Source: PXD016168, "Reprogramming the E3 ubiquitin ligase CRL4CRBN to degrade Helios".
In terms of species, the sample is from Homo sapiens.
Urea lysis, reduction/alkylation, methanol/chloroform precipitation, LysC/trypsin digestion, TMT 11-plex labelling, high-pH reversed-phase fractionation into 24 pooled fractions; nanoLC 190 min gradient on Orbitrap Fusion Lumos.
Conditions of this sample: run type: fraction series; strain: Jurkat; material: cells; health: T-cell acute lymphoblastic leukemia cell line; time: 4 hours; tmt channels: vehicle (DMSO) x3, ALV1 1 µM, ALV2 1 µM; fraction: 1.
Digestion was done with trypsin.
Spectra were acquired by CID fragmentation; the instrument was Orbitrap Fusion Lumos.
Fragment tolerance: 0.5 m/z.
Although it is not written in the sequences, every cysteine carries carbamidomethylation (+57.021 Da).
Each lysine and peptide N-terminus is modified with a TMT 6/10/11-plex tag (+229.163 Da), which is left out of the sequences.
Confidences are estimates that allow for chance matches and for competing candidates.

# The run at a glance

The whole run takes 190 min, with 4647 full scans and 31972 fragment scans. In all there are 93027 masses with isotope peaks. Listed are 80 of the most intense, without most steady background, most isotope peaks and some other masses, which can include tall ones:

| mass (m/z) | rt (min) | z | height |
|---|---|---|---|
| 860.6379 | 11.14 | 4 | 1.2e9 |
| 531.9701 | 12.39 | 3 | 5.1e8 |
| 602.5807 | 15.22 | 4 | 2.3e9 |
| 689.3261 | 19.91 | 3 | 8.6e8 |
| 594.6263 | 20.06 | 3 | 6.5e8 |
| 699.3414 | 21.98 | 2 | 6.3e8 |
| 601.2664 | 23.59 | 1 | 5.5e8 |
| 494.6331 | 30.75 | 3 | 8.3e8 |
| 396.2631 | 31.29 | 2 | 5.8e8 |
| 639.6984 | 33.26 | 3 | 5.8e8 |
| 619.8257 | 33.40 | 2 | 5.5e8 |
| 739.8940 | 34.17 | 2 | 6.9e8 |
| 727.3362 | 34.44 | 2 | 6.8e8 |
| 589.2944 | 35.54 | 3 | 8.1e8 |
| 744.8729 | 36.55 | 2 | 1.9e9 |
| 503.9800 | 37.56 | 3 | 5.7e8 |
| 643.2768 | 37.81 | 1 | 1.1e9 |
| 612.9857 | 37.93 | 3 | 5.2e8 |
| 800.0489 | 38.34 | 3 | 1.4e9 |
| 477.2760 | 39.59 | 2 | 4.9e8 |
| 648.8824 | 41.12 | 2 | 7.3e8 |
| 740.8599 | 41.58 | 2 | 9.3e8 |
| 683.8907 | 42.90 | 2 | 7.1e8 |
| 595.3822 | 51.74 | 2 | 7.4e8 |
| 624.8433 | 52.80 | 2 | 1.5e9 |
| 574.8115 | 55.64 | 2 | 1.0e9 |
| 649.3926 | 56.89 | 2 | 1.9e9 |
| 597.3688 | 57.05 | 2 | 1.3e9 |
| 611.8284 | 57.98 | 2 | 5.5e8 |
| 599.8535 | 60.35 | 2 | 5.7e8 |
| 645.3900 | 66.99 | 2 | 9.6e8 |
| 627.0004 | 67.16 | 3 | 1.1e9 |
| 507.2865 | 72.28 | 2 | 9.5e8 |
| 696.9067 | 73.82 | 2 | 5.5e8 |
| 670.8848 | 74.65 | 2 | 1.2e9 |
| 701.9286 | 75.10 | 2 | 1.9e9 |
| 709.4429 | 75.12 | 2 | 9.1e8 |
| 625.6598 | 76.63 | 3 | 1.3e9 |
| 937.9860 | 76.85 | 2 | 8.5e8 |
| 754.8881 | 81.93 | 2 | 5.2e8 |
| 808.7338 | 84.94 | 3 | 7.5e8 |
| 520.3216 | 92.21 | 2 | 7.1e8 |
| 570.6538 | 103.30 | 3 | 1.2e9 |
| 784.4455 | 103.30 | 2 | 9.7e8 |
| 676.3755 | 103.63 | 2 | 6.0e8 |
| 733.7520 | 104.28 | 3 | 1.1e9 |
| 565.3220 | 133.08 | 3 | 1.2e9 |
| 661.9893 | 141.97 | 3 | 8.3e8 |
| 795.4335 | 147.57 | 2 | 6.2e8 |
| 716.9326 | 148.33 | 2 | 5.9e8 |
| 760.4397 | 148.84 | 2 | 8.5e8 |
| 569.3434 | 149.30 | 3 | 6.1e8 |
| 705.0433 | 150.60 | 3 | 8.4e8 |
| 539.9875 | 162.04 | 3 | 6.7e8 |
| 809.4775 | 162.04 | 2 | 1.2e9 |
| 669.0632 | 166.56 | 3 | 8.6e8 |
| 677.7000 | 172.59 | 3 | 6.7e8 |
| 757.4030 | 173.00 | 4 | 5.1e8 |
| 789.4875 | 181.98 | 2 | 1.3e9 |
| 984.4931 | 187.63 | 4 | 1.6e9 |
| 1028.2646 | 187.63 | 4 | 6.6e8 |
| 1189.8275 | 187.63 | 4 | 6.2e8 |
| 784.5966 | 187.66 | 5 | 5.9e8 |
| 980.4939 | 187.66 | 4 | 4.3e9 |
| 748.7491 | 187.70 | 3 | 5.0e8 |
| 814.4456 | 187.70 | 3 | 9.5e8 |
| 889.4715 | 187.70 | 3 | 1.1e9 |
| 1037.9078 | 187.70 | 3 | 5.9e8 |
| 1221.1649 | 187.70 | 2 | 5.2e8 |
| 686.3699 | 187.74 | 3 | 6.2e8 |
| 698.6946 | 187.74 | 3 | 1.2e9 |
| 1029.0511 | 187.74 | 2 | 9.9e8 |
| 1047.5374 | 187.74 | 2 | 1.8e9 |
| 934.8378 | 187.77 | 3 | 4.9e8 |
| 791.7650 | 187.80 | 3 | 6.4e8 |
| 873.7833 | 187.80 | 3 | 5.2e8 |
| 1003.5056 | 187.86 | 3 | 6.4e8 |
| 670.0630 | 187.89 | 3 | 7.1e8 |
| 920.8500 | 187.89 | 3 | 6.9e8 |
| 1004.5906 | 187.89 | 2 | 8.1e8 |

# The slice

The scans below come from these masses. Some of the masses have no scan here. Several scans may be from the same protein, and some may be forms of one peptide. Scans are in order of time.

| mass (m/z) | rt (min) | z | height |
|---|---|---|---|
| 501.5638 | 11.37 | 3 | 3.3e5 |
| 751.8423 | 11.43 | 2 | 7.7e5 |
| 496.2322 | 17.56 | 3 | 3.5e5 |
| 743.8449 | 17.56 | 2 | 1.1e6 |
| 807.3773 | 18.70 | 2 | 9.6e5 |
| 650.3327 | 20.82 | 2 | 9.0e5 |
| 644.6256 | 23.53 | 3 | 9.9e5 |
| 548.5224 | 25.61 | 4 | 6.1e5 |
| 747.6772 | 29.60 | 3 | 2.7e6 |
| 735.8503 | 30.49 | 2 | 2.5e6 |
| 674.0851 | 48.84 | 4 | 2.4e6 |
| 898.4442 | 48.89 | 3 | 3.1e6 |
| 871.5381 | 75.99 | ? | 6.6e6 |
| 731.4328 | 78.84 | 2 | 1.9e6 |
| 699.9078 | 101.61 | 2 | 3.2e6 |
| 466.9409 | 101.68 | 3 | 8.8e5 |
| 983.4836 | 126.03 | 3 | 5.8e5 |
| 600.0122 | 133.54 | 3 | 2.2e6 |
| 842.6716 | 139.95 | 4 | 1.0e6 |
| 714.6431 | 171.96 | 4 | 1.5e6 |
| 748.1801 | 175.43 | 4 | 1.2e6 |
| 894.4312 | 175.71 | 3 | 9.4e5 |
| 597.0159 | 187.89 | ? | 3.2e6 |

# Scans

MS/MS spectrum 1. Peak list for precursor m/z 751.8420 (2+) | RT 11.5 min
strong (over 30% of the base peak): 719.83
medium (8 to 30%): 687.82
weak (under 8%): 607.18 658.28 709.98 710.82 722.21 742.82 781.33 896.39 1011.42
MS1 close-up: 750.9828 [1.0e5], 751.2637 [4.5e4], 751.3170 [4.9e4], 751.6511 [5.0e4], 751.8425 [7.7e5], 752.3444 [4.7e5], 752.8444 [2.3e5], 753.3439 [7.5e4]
Top hit: M[+15.9949]DDDEEM[+15.9949]K (90%)
Peak assignments: {"607.18": "b3", "722.21": "b4", "742.82": "precursor-H2O^2", "781.33": "y4"}

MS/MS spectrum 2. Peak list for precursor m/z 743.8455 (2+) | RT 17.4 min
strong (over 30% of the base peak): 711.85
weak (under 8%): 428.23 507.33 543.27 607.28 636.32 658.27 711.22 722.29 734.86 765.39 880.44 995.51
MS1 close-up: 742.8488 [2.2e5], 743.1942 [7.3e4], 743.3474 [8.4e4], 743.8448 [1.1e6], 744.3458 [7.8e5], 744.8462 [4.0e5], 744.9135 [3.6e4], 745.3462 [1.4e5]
Relative to scan 1, the neutral mass is about 15.99 Da lighter. The peaks in common include scan 1's b3 and b4. Shifted by that mass: scan 1's y4 to 765.39.
Top hit: M[+15.9949]DDDEEMK (90%)
Peak assignments: {"507.33": "y2", "607.28": "b3", "636.32": "y3", "722.29": "b4", "734.86": "precursor-H2O^2", "765.39": "y4", "880.44": "y5", "995.51": "y6"}

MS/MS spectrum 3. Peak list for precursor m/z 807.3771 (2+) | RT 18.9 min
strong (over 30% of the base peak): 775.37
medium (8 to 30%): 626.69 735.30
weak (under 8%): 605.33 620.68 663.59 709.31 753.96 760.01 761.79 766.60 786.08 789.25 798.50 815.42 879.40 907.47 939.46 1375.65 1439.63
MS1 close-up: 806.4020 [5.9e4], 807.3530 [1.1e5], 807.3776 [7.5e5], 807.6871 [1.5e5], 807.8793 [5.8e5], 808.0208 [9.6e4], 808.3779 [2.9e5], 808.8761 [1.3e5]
Top hit: SNSM[+15.9949]VDVCSVDR (60%)
Peak assignments: {"735.30": "y6", "798.50": "precursor-H2O^2", "879.40": "b6", "1439.63": "b11"}

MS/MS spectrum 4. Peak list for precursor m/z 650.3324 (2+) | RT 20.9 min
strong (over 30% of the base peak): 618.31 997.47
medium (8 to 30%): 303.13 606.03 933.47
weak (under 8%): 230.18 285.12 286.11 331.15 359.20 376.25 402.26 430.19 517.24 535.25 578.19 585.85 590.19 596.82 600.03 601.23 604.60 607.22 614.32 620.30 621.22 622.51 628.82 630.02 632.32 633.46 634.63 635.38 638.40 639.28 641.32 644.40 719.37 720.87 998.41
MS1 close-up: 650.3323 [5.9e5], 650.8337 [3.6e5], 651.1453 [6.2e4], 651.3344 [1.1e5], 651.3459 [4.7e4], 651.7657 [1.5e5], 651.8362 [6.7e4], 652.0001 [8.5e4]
Top hit: AM[+15.9949]ALSYDQR (90%)
Peak assignments: {"286.11": "y2-NH3", "303.13": "y2", "430.19": "b2-H2O", "632.32": "b4", "633.46": "b4 isotope", "641.32": "precursor-H2O^2", "997.47": "b7", "998.41": "b7 isotope"}

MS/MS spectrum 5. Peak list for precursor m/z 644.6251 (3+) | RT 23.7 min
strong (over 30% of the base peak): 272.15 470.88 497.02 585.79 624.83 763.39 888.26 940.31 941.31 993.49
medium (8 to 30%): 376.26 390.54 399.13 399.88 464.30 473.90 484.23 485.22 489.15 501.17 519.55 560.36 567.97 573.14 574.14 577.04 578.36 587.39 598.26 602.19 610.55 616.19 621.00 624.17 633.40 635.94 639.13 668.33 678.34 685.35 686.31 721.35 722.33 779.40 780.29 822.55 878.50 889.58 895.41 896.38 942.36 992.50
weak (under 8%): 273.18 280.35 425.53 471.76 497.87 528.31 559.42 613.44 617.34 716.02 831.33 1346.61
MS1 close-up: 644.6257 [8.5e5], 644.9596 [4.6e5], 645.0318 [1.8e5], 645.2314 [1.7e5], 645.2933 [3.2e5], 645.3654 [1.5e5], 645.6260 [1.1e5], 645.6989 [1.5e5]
Top hit: EM[+15.9949]CNCPPLSNPDPR (99%)
Peak assignments: {"272.15": "y2", "399.88": "y7^2", "470.88": "b5^2", "484.23": "y4", "485.22": "y4 isotope", "497.02": "y9^2", "567.97": "b7^2 or y10-H2O^2", "577.04": "y10^2", "598.26": "y5", "624.17": "b8^2", "685.35": "y6", "686.31": "y6 isotope", "716.02": "b10-H2O^2", "780.29": "b4", "831.33": "b12^2", "895.41": "y8", "940.31": "b5", "992.50": "y9"}

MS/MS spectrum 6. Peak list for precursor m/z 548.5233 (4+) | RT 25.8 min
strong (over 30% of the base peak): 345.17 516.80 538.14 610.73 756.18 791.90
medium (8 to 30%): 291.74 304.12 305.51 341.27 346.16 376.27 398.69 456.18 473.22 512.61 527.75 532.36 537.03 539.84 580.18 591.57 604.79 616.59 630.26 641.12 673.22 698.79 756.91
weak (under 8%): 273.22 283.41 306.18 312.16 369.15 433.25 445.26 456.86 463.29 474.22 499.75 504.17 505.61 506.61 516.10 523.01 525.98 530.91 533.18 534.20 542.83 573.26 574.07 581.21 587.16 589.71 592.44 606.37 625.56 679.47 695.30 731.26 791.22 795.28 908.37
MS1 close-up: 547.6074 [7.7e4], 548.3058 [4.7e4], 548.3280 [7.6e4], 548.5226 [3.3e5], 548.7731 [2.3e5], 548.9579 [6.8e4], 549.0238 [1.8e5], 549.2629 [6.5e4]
Top hit: DQHADDVKEDFEER (99%)
Peak assignments: {"304.12": "y2", "341.27": "b4^2", "345.17": "b1", "398.69": "b5^2", "433.25": "y3", "445.26": "a2", "456.18": "b6^2 or b2-NH3", "473.22": "b2", "474.22": "b2 isotope", "538.14": "b10^3", "580.18": "y4", "591.57": "y7^2", "616.59": "y13^3", "630.26": "b12^3", "641.12": "y8^2", "673.22": "b13^3", "695.30": "y5", "698.79": "y9^2", "756.18": "y10^2"}

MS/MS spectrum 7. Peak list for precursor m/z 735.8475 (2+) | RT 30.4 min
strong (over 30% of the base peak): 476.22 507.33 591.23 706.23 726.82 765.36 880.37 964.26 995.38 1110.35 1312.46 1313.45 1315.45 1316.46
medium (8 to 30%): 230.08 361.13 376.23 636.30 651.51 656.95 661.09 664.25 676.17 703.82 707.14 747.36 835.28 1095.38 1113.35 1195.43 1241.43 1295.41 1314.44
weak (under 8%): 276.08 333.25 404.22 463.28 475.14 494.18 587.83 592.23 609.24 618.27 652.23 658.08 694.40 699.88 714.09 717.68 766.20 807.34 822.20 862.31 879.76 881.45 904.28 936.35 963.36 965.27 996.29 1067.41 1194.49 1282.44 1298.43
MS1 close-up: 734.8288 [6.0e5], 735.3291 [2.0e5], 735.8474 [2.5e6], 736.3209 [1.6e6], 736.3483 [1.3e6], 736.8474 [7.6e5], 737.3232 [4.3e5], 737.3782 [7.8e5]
Against scan 2, this peptide measures about 16.00 Da lighter. Recurring here: scan 2's y2, y3, y4, y5 and y6. Shifted by that mass: scan 2's b3 to 591.23, b4 to 706.23.
Top hit: MDDDEEMK (99%)
Peak assignments: {"333.25": "a1", "361.13": "b1", "376.23": "y1", "476.22": "b2", "507.33": "y2", "591.23": "b3", "592.23": "b3 isotope", "618.27": "y3-H2O", "636.30": "y3", "706.23": "b4", "707.14": "b4 isotope", "726.82": "precursor-H2O^2", "747.36": "y4-H2O", "765.36": "y4", "766.20": "y4 isotope", "807.34": "a5", "835.28": "b5", "862.31": "y5-H2O", "880.37": "y5", "881.45": "y5 isotope", "936.35": "a6", "964.26": "b6", "965.27": "b6 isotope", "995.38": "y6", "996.29": "y6 isotope", "1067.41": "a7", "1095.38": "b7", "1110.35": "y7"}

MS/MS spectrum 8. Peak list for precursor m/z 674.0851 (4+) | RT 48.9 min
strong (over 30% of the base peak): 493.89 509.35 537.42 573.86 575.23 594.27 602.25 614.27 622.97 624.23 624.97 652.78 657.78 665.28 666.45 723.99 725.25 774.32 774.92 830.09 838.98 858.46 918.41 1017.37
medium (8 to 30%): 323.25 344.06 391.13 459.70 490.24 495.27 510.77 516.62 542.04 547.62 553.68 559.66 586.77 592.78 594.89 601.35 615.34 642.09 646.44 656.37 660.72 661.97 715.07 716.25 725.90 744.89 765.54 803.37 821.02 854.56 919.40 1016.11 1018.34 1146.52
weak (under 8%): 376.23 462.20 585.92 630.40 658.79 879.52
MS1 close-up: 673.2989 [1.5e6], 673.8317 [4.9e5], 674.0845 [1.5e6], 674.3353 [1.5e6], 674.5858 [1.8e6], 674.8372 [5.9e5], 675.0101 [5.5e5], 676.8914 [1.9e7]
Top hit: ESEVEDVETDSGNSPEDLRK (99%)
Peak assignments: {"323.25": "y3^2", "376.23": "y1", "493.89": "y6^2", "537.42": "y7^2", "575.23": "b3", "592.78": "y14^3", "594.27": "y8^2", "622.97": "y9^2", "656.37": "b4-H2O", "723.99": "y11^2", "725.25": "b11^2", "744.89": "b12-H2O^2", "765.54": "y12-H2O^2", "774.32": "y12^2", "803.37": "b5", "838.98": "y13^2", "854.56": "b14^2", "879.52": "y14-H2O^2", "918.41": "b6", "919.40": "b6 isotope", "1016.11": "b17-H2O^2", "1017.37": "b7", "1018.34": "b7 isotope", "1146.52": "b8"}

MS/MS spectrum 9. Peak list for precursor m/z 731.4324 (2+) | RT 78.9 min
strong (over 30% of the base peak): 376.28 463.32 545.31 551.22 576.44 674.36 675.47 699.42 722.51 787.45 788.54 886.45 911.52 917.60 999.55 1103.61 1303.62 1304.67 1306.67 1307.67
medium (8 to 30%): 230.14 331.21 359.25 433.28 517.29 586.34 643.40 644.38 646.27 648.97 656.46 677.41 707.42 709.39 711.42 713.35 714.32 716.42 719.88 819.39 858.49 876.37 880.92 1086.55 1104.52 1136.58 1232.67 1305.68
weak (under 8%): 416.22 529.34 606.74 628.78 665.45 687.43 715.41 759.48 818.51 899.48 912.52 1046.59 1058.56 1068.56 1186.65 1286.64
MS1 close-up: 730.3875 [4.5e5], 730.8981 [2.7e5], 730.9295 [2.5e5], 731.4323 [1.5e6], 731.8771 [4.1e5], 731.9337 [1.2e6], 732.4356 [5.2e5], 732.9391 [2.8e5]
Top hit: EGEELVLSK (99%)
Peak assignments: {"331.21": "a1", "359.25": "b1", "376.28": "y1", "416.22": "b2", "463.32": "y2", "517.29": "a3", "545.31": "b3", "576.44": "y3", "674.36": "b4", "675.47": "y4", "722.51": "precursor-H2O^2", "759.48": "a5", "787.45": "b5", "788.54": "y5", "858.49": "a6", "886.45": "b6", "899.48": "y6-H2O", "917.60": "y6", "999.55": "b7", "1046.59": "y7", "1058.56": "a8", "1068.56": "b8-H2O", "1086.55": "b8", "1103.61": "y8", "1104.52": "y8 isotope"}

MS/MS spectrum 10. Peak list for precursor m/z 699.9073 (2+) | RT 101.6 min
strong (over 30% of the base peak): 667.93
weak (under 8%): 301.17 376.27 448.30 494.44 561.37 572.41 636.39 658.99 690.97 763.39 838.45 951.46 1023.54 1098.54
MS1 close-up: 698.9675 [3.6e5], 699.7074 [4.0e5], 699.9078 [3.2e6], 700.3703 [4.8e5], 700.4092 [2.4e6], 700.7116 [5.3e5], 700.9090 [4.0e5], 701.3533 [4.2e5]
Top hit: AFLSDM[+15.9949]IK (90%)
Peak assignments: {"301.17": "b1", "376.27": "y1", "448.30": "b2", "561.37": "b3", "636.39": "y3", "690.97": "precursor-H2O^2", "763.39": "b5", "838.45": "y5", "1023.54": "b7"}

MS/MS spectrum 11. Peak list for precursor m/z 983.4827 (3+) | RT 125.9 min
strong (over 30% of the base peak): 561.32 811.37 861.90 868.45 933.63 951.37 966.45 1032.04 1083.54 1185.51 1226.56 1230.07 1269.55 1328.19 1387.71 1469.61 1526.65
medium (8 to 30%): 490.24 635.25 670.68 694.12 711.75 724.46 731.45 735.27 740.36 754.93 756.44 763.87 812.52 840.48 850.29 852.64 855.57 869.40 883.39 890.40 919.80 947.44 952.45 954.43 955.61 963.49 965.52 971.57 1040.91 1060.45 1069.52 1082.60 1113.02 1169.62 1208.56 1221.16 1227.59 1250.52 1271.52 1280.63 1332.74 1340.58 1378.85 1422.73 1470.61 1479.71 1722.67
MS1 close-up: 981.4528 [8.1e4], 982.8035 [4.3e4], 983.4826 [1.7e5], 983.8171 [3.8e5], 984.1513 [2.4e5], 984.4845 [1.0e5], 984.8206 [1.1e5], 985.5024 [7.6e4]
Top hit: PGPTEGDAEGEAEGPVGSTLGSYATLTR (98%)
Peak assignments: {"490.24": "y4", "561.32": "y5", "711.75": "y14^2", "724.46": "y6", "731.45": "y15-H2O^2", "740.36": "y15^2 or a6", "754.93": "b14-H2O^2", "763.87": "b14^2", "811.37": "y7", "840.48": "y17^2", "861.90": "b16^2", "868.45": "y8", "869.40": "y8 isotope", "883.39": "b7", "890.40": "b17^2", "933.63": "y19^2", "954.43": "b8", "963.49": "y9-H2O", "1032.04": "b20-H2O^2", "1040.91": "b20^2", "1060.45": "b21-H2O^2", "1069.52": "b21^2", "1082.60": "y10", "1083.54": "b9", "1113.02": "b22^2", "1169.62": "y11", "1185.51": "b23-H2O^2", "1208.56": "y12-H2O", "1221.16": "b24-H2O^2", "1226.56": "y12", "1227.59": "y12 isotope", "1230.07": "b24^2", "1269.55": "b11", "1271.52": "b25-H2O^2", "1280.63": "b25^2", "1328.19": "b26-H2O^2", "1340.58": "b12", "1378.85": "b27-H2O^2", "1387.71": "b27^2", "1422.73": "y14", "1469.61": "b13", "1470.61": "b13 isotope", "1479.71": "y15", "1526.65": "b14", "1722.67": "b16"}

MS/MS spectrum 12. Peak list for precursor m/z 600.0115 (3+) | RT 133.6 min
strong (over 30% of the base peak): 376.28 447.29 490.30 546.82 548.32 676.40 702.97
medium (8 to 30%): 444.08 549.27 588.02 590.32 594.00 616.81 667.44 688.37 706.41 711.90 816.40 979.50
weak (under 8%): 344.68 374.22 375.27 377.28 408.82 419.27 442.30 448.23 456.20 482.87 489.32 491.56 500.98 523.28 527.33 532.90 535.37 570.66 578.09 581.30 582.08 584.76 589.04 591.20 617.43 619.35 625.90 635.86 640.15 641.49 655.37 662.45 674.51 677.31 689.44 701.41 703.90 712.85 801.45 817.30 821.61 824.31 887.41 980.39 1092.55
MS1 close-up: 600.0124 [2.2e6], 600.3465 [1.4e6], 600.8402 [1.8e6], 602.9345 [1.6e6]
Top hit: EMVVQYISATAK (99%)
Peak assignments: {"376.28": "y1", "377.28": "y1 isotope", "447.29": "y2", "448.23": "y2 isotope", "490.30": "b6^2 or b2", "546.82": "b7^2", "548.32": "y3", "590.32": "b8^2", "594.00": "precursor-H2O^3", "616.81": "b9-H2O^2", "619.35": "y4", "625.90": "b9^2", "667.44": "b10-H2O^2", "676.40": "b10^2", "688.37": "b4", "702.97": "b11-H2O^2", "706.41": "y5", "816.40": "b5", "817.30": "b5 isotope", "979.50": "b6", "980.39": "b6 isotope", "1092.55": "b7"}

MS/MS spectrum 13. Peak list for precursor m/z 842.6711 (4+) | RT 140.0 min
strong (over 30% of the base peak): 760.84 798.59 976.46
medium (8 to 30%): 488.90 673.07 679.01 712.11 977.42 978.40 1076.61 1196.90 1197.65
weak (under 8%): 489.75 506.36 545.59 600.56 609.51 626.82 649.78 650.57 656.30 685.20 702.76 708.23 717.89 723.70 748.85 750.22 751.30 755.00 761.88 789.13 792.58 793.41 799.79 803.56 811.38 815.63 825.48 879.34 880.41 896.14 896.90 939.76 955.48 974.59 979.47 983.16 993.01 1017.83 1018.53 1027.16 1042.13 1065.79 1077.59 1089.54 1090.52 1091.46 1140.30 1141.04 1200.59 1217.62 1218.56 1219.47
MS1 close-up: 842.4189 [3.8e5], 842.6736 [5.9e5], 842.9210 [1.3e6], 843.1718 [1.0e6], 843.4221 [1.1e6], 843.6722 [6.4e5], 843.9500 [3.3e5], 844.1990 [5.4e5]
Top hit: FHIYNGTRPCESVSSSVQLPEDELFAR (90%)
Peak assignments: {"488.90": "y8^2", "760.84": "b18^3", "896.14": "b13^2", "976.46": "y8", "1089.54": "y9", "1090.52": "y9 isotope", "1140.30": "b18^2", "1196.90": "b19^2", "1217.62": "y10"}

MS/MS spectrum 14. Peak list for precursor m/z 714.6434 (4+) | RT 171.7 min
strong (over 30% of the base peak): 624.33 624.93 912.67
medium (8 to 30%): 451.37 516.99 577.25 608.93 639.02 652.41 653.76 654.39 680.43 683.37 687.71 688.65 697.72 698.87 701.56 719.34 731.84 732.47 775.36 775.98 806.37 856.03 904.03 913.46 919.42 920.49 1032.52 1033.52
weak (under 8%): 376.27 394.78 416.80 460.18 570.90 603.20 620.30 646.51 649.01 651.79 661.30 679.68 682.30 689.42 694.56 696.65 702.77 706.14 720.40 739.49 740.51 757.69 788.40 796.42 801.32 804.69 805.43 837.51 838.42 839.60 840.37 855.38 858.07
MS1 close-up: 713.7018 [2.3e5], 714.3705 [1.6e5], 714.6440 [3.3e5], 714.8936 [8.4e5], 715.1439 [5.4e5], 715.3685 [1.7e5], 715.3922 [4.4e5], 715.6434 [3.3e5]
Top hit: NEFVSLINCSSQPPLISHGIGK (99%)
Peak assignments: {"376.27": "y1", "608.93": "y15^3", "620.30": "b3", "624.33": "y10^2", "719.34": "b4", "720.40": "b4 isotope", "731.84": "y12^2 or b11-H2O^2", "775.36": "y13^2", "788.40": "b5-H2O", "806.37": "b5", "912.67": "y15^2", "919.42": "b6", "920.49": "b6 isotope", "1032.52": "b7", "1033.52": "b7 isotope"}

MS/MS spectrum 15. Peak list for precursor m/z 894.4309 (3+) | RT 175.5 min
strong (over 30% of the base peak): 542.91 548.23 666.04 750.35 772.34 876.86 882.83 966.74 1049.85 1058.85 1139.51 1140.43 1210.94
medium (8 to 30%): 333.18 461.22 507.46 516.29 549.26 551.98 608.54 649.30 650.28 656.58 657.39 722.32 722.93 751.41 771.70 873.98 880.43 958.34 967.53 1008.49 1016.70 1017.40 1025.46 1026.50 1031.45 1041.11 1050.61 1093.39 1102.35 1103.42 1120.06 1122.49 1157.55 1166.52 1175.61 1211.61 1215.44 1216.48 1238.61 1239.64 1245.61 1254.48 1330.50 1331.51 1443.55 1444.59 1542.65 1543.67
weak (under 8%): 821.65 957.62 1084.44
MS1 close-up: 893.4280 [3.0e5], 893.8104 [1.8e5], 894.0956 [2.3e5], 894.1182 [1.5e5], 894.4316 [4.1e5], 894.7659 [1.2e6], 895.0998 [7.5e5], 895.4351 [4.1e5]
Top hit: none found

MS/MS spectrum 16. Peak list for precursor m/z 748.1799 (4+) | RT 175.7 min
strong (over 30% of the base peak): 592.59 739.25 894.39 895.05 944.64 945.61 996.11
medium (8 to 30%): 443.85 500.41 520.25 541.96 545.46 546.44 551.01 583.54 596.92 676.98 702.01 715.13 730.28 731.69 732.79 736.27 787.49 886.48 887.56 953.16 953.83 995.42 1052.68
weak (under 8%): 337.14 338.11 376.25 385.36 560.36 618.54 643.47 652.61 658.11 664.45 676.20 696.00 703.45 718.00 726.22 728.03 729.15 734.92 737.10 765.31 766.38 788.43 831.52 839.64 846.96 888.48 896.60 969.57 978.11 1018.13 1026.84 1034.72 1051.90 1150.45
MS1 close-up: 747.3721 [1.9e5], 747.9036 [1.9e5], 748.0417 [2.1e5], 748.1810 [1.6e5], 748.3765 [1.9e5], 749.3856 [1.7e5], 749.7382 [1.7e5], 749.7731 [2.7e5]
Top hit: AITQSGVITTPGIIDSHPWPLAQK picked at isotope +1 (75%)
Peak assignments: {"376.25": "y1", "443.85": "b7^2", "500.41": "b8^2", "545.46": "y12^3", "551.01": "b9^2", "596.92": "y14^3", "643.47": "b4", "702.01": "y17^3", "730.28": "b5", "787.49": "b6", "788.43": "b6 isotope", "886.48": "b7", "894.39": "y14^2", "944.64": "y15^2", "995.42": "y16^2"}

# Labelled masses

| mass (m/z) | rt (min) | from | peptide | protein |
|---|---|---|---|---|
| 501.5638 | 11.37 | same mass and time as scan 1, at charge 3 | M[+15.9949]DDDEEM[+15.9949]K | USP9X (or a close relative) |
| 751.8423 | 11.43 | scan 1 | M[+15.9949]DDDEEM[+15.9949]K | USP9X (or a close relative) |
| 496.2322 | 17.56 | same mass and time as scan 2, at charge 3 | M[+15.9949]DDDEEMK | USP9X (or a close relative) |
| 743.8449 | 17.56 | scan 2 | M[+15.9949]DDDEEMK | USP9X (or a close relative) |
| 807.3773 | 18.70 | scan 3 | SNSM[+15.9949]VDVCSVDR (uncertain) | GNL3L, if the peptide is right |
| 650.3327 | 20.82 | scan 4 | AM[+15.9949]ALSYDQR | LRBA |
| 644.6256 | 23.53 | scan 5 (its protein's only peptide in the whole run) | EM[+15.9949]CNCPPLSNPDPR | OMA1 (rests on one peptide) |
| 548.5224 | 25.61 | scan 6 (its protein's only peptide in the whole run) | DQHADDVKEDFEER | L3MBTL3 (rests on one peptide) |
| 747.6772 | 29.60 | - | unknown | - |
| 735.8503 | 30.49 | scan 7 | MDDDEEMK | USP9X (or a close relative) |
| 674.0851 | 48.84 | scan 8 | ESEVEDVETDSGNSPEDLRK | MIER3 |
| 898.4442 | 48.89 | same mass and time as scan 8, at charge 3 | ESEVEDVETDSGNSPEDLRK | MIER3 |
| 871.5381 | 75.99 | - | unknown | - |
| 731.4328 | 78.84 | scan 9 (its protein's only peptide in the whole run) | EGEELVLSK | CES3 (rests on one peptide) |
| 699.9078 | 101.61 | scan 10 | AFLSDM[+15.9949]IK | LRBA |
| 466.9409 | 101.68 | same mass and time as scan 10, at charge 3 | AFLSDM[+15.9949]IK | LRBA |
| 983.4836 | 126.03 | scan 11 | PGPTEGDAEGEAEGPVGSTLGSYATLTR | CASKIN2 |
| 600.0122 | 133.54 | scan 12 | EMVVQYISATAK | DIAPH2 |
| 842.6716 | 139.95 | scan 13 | FHIYNGTRPCESVSSSVQLPEDELFAR | USP9X |
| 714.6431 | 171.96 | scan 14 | NEFVSLINCSSQPPLISHGIGK | STAU1 |
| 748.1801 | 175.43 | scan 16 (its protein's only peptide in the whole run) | AITQSGVITTPGIIDSHPWPLAQK picked at isotope +1 (uncertain) | CES3, if the peptide is right (rests on one peptide) |
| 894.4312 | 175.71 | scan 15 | unknown | - |
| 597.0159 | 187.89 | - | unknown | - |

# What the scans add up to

- Scans 1, 2, 7 and 13: 2 peptides of Ubiquitin carboxyl-terminal hydrolase 9X (USP9X, Q93008). These scans cover residues 184-210 and 1910-1917 of its 2554 residues. 1 of the peptides could also come from a close relative.
- Scans 4 and 10: 2 peptides of Lipopolysaccharide-responsive and beige-like anchor protein (LRBA, P50851). These scans cover residues 841-848 and 2826-2834 of its 2863 residues.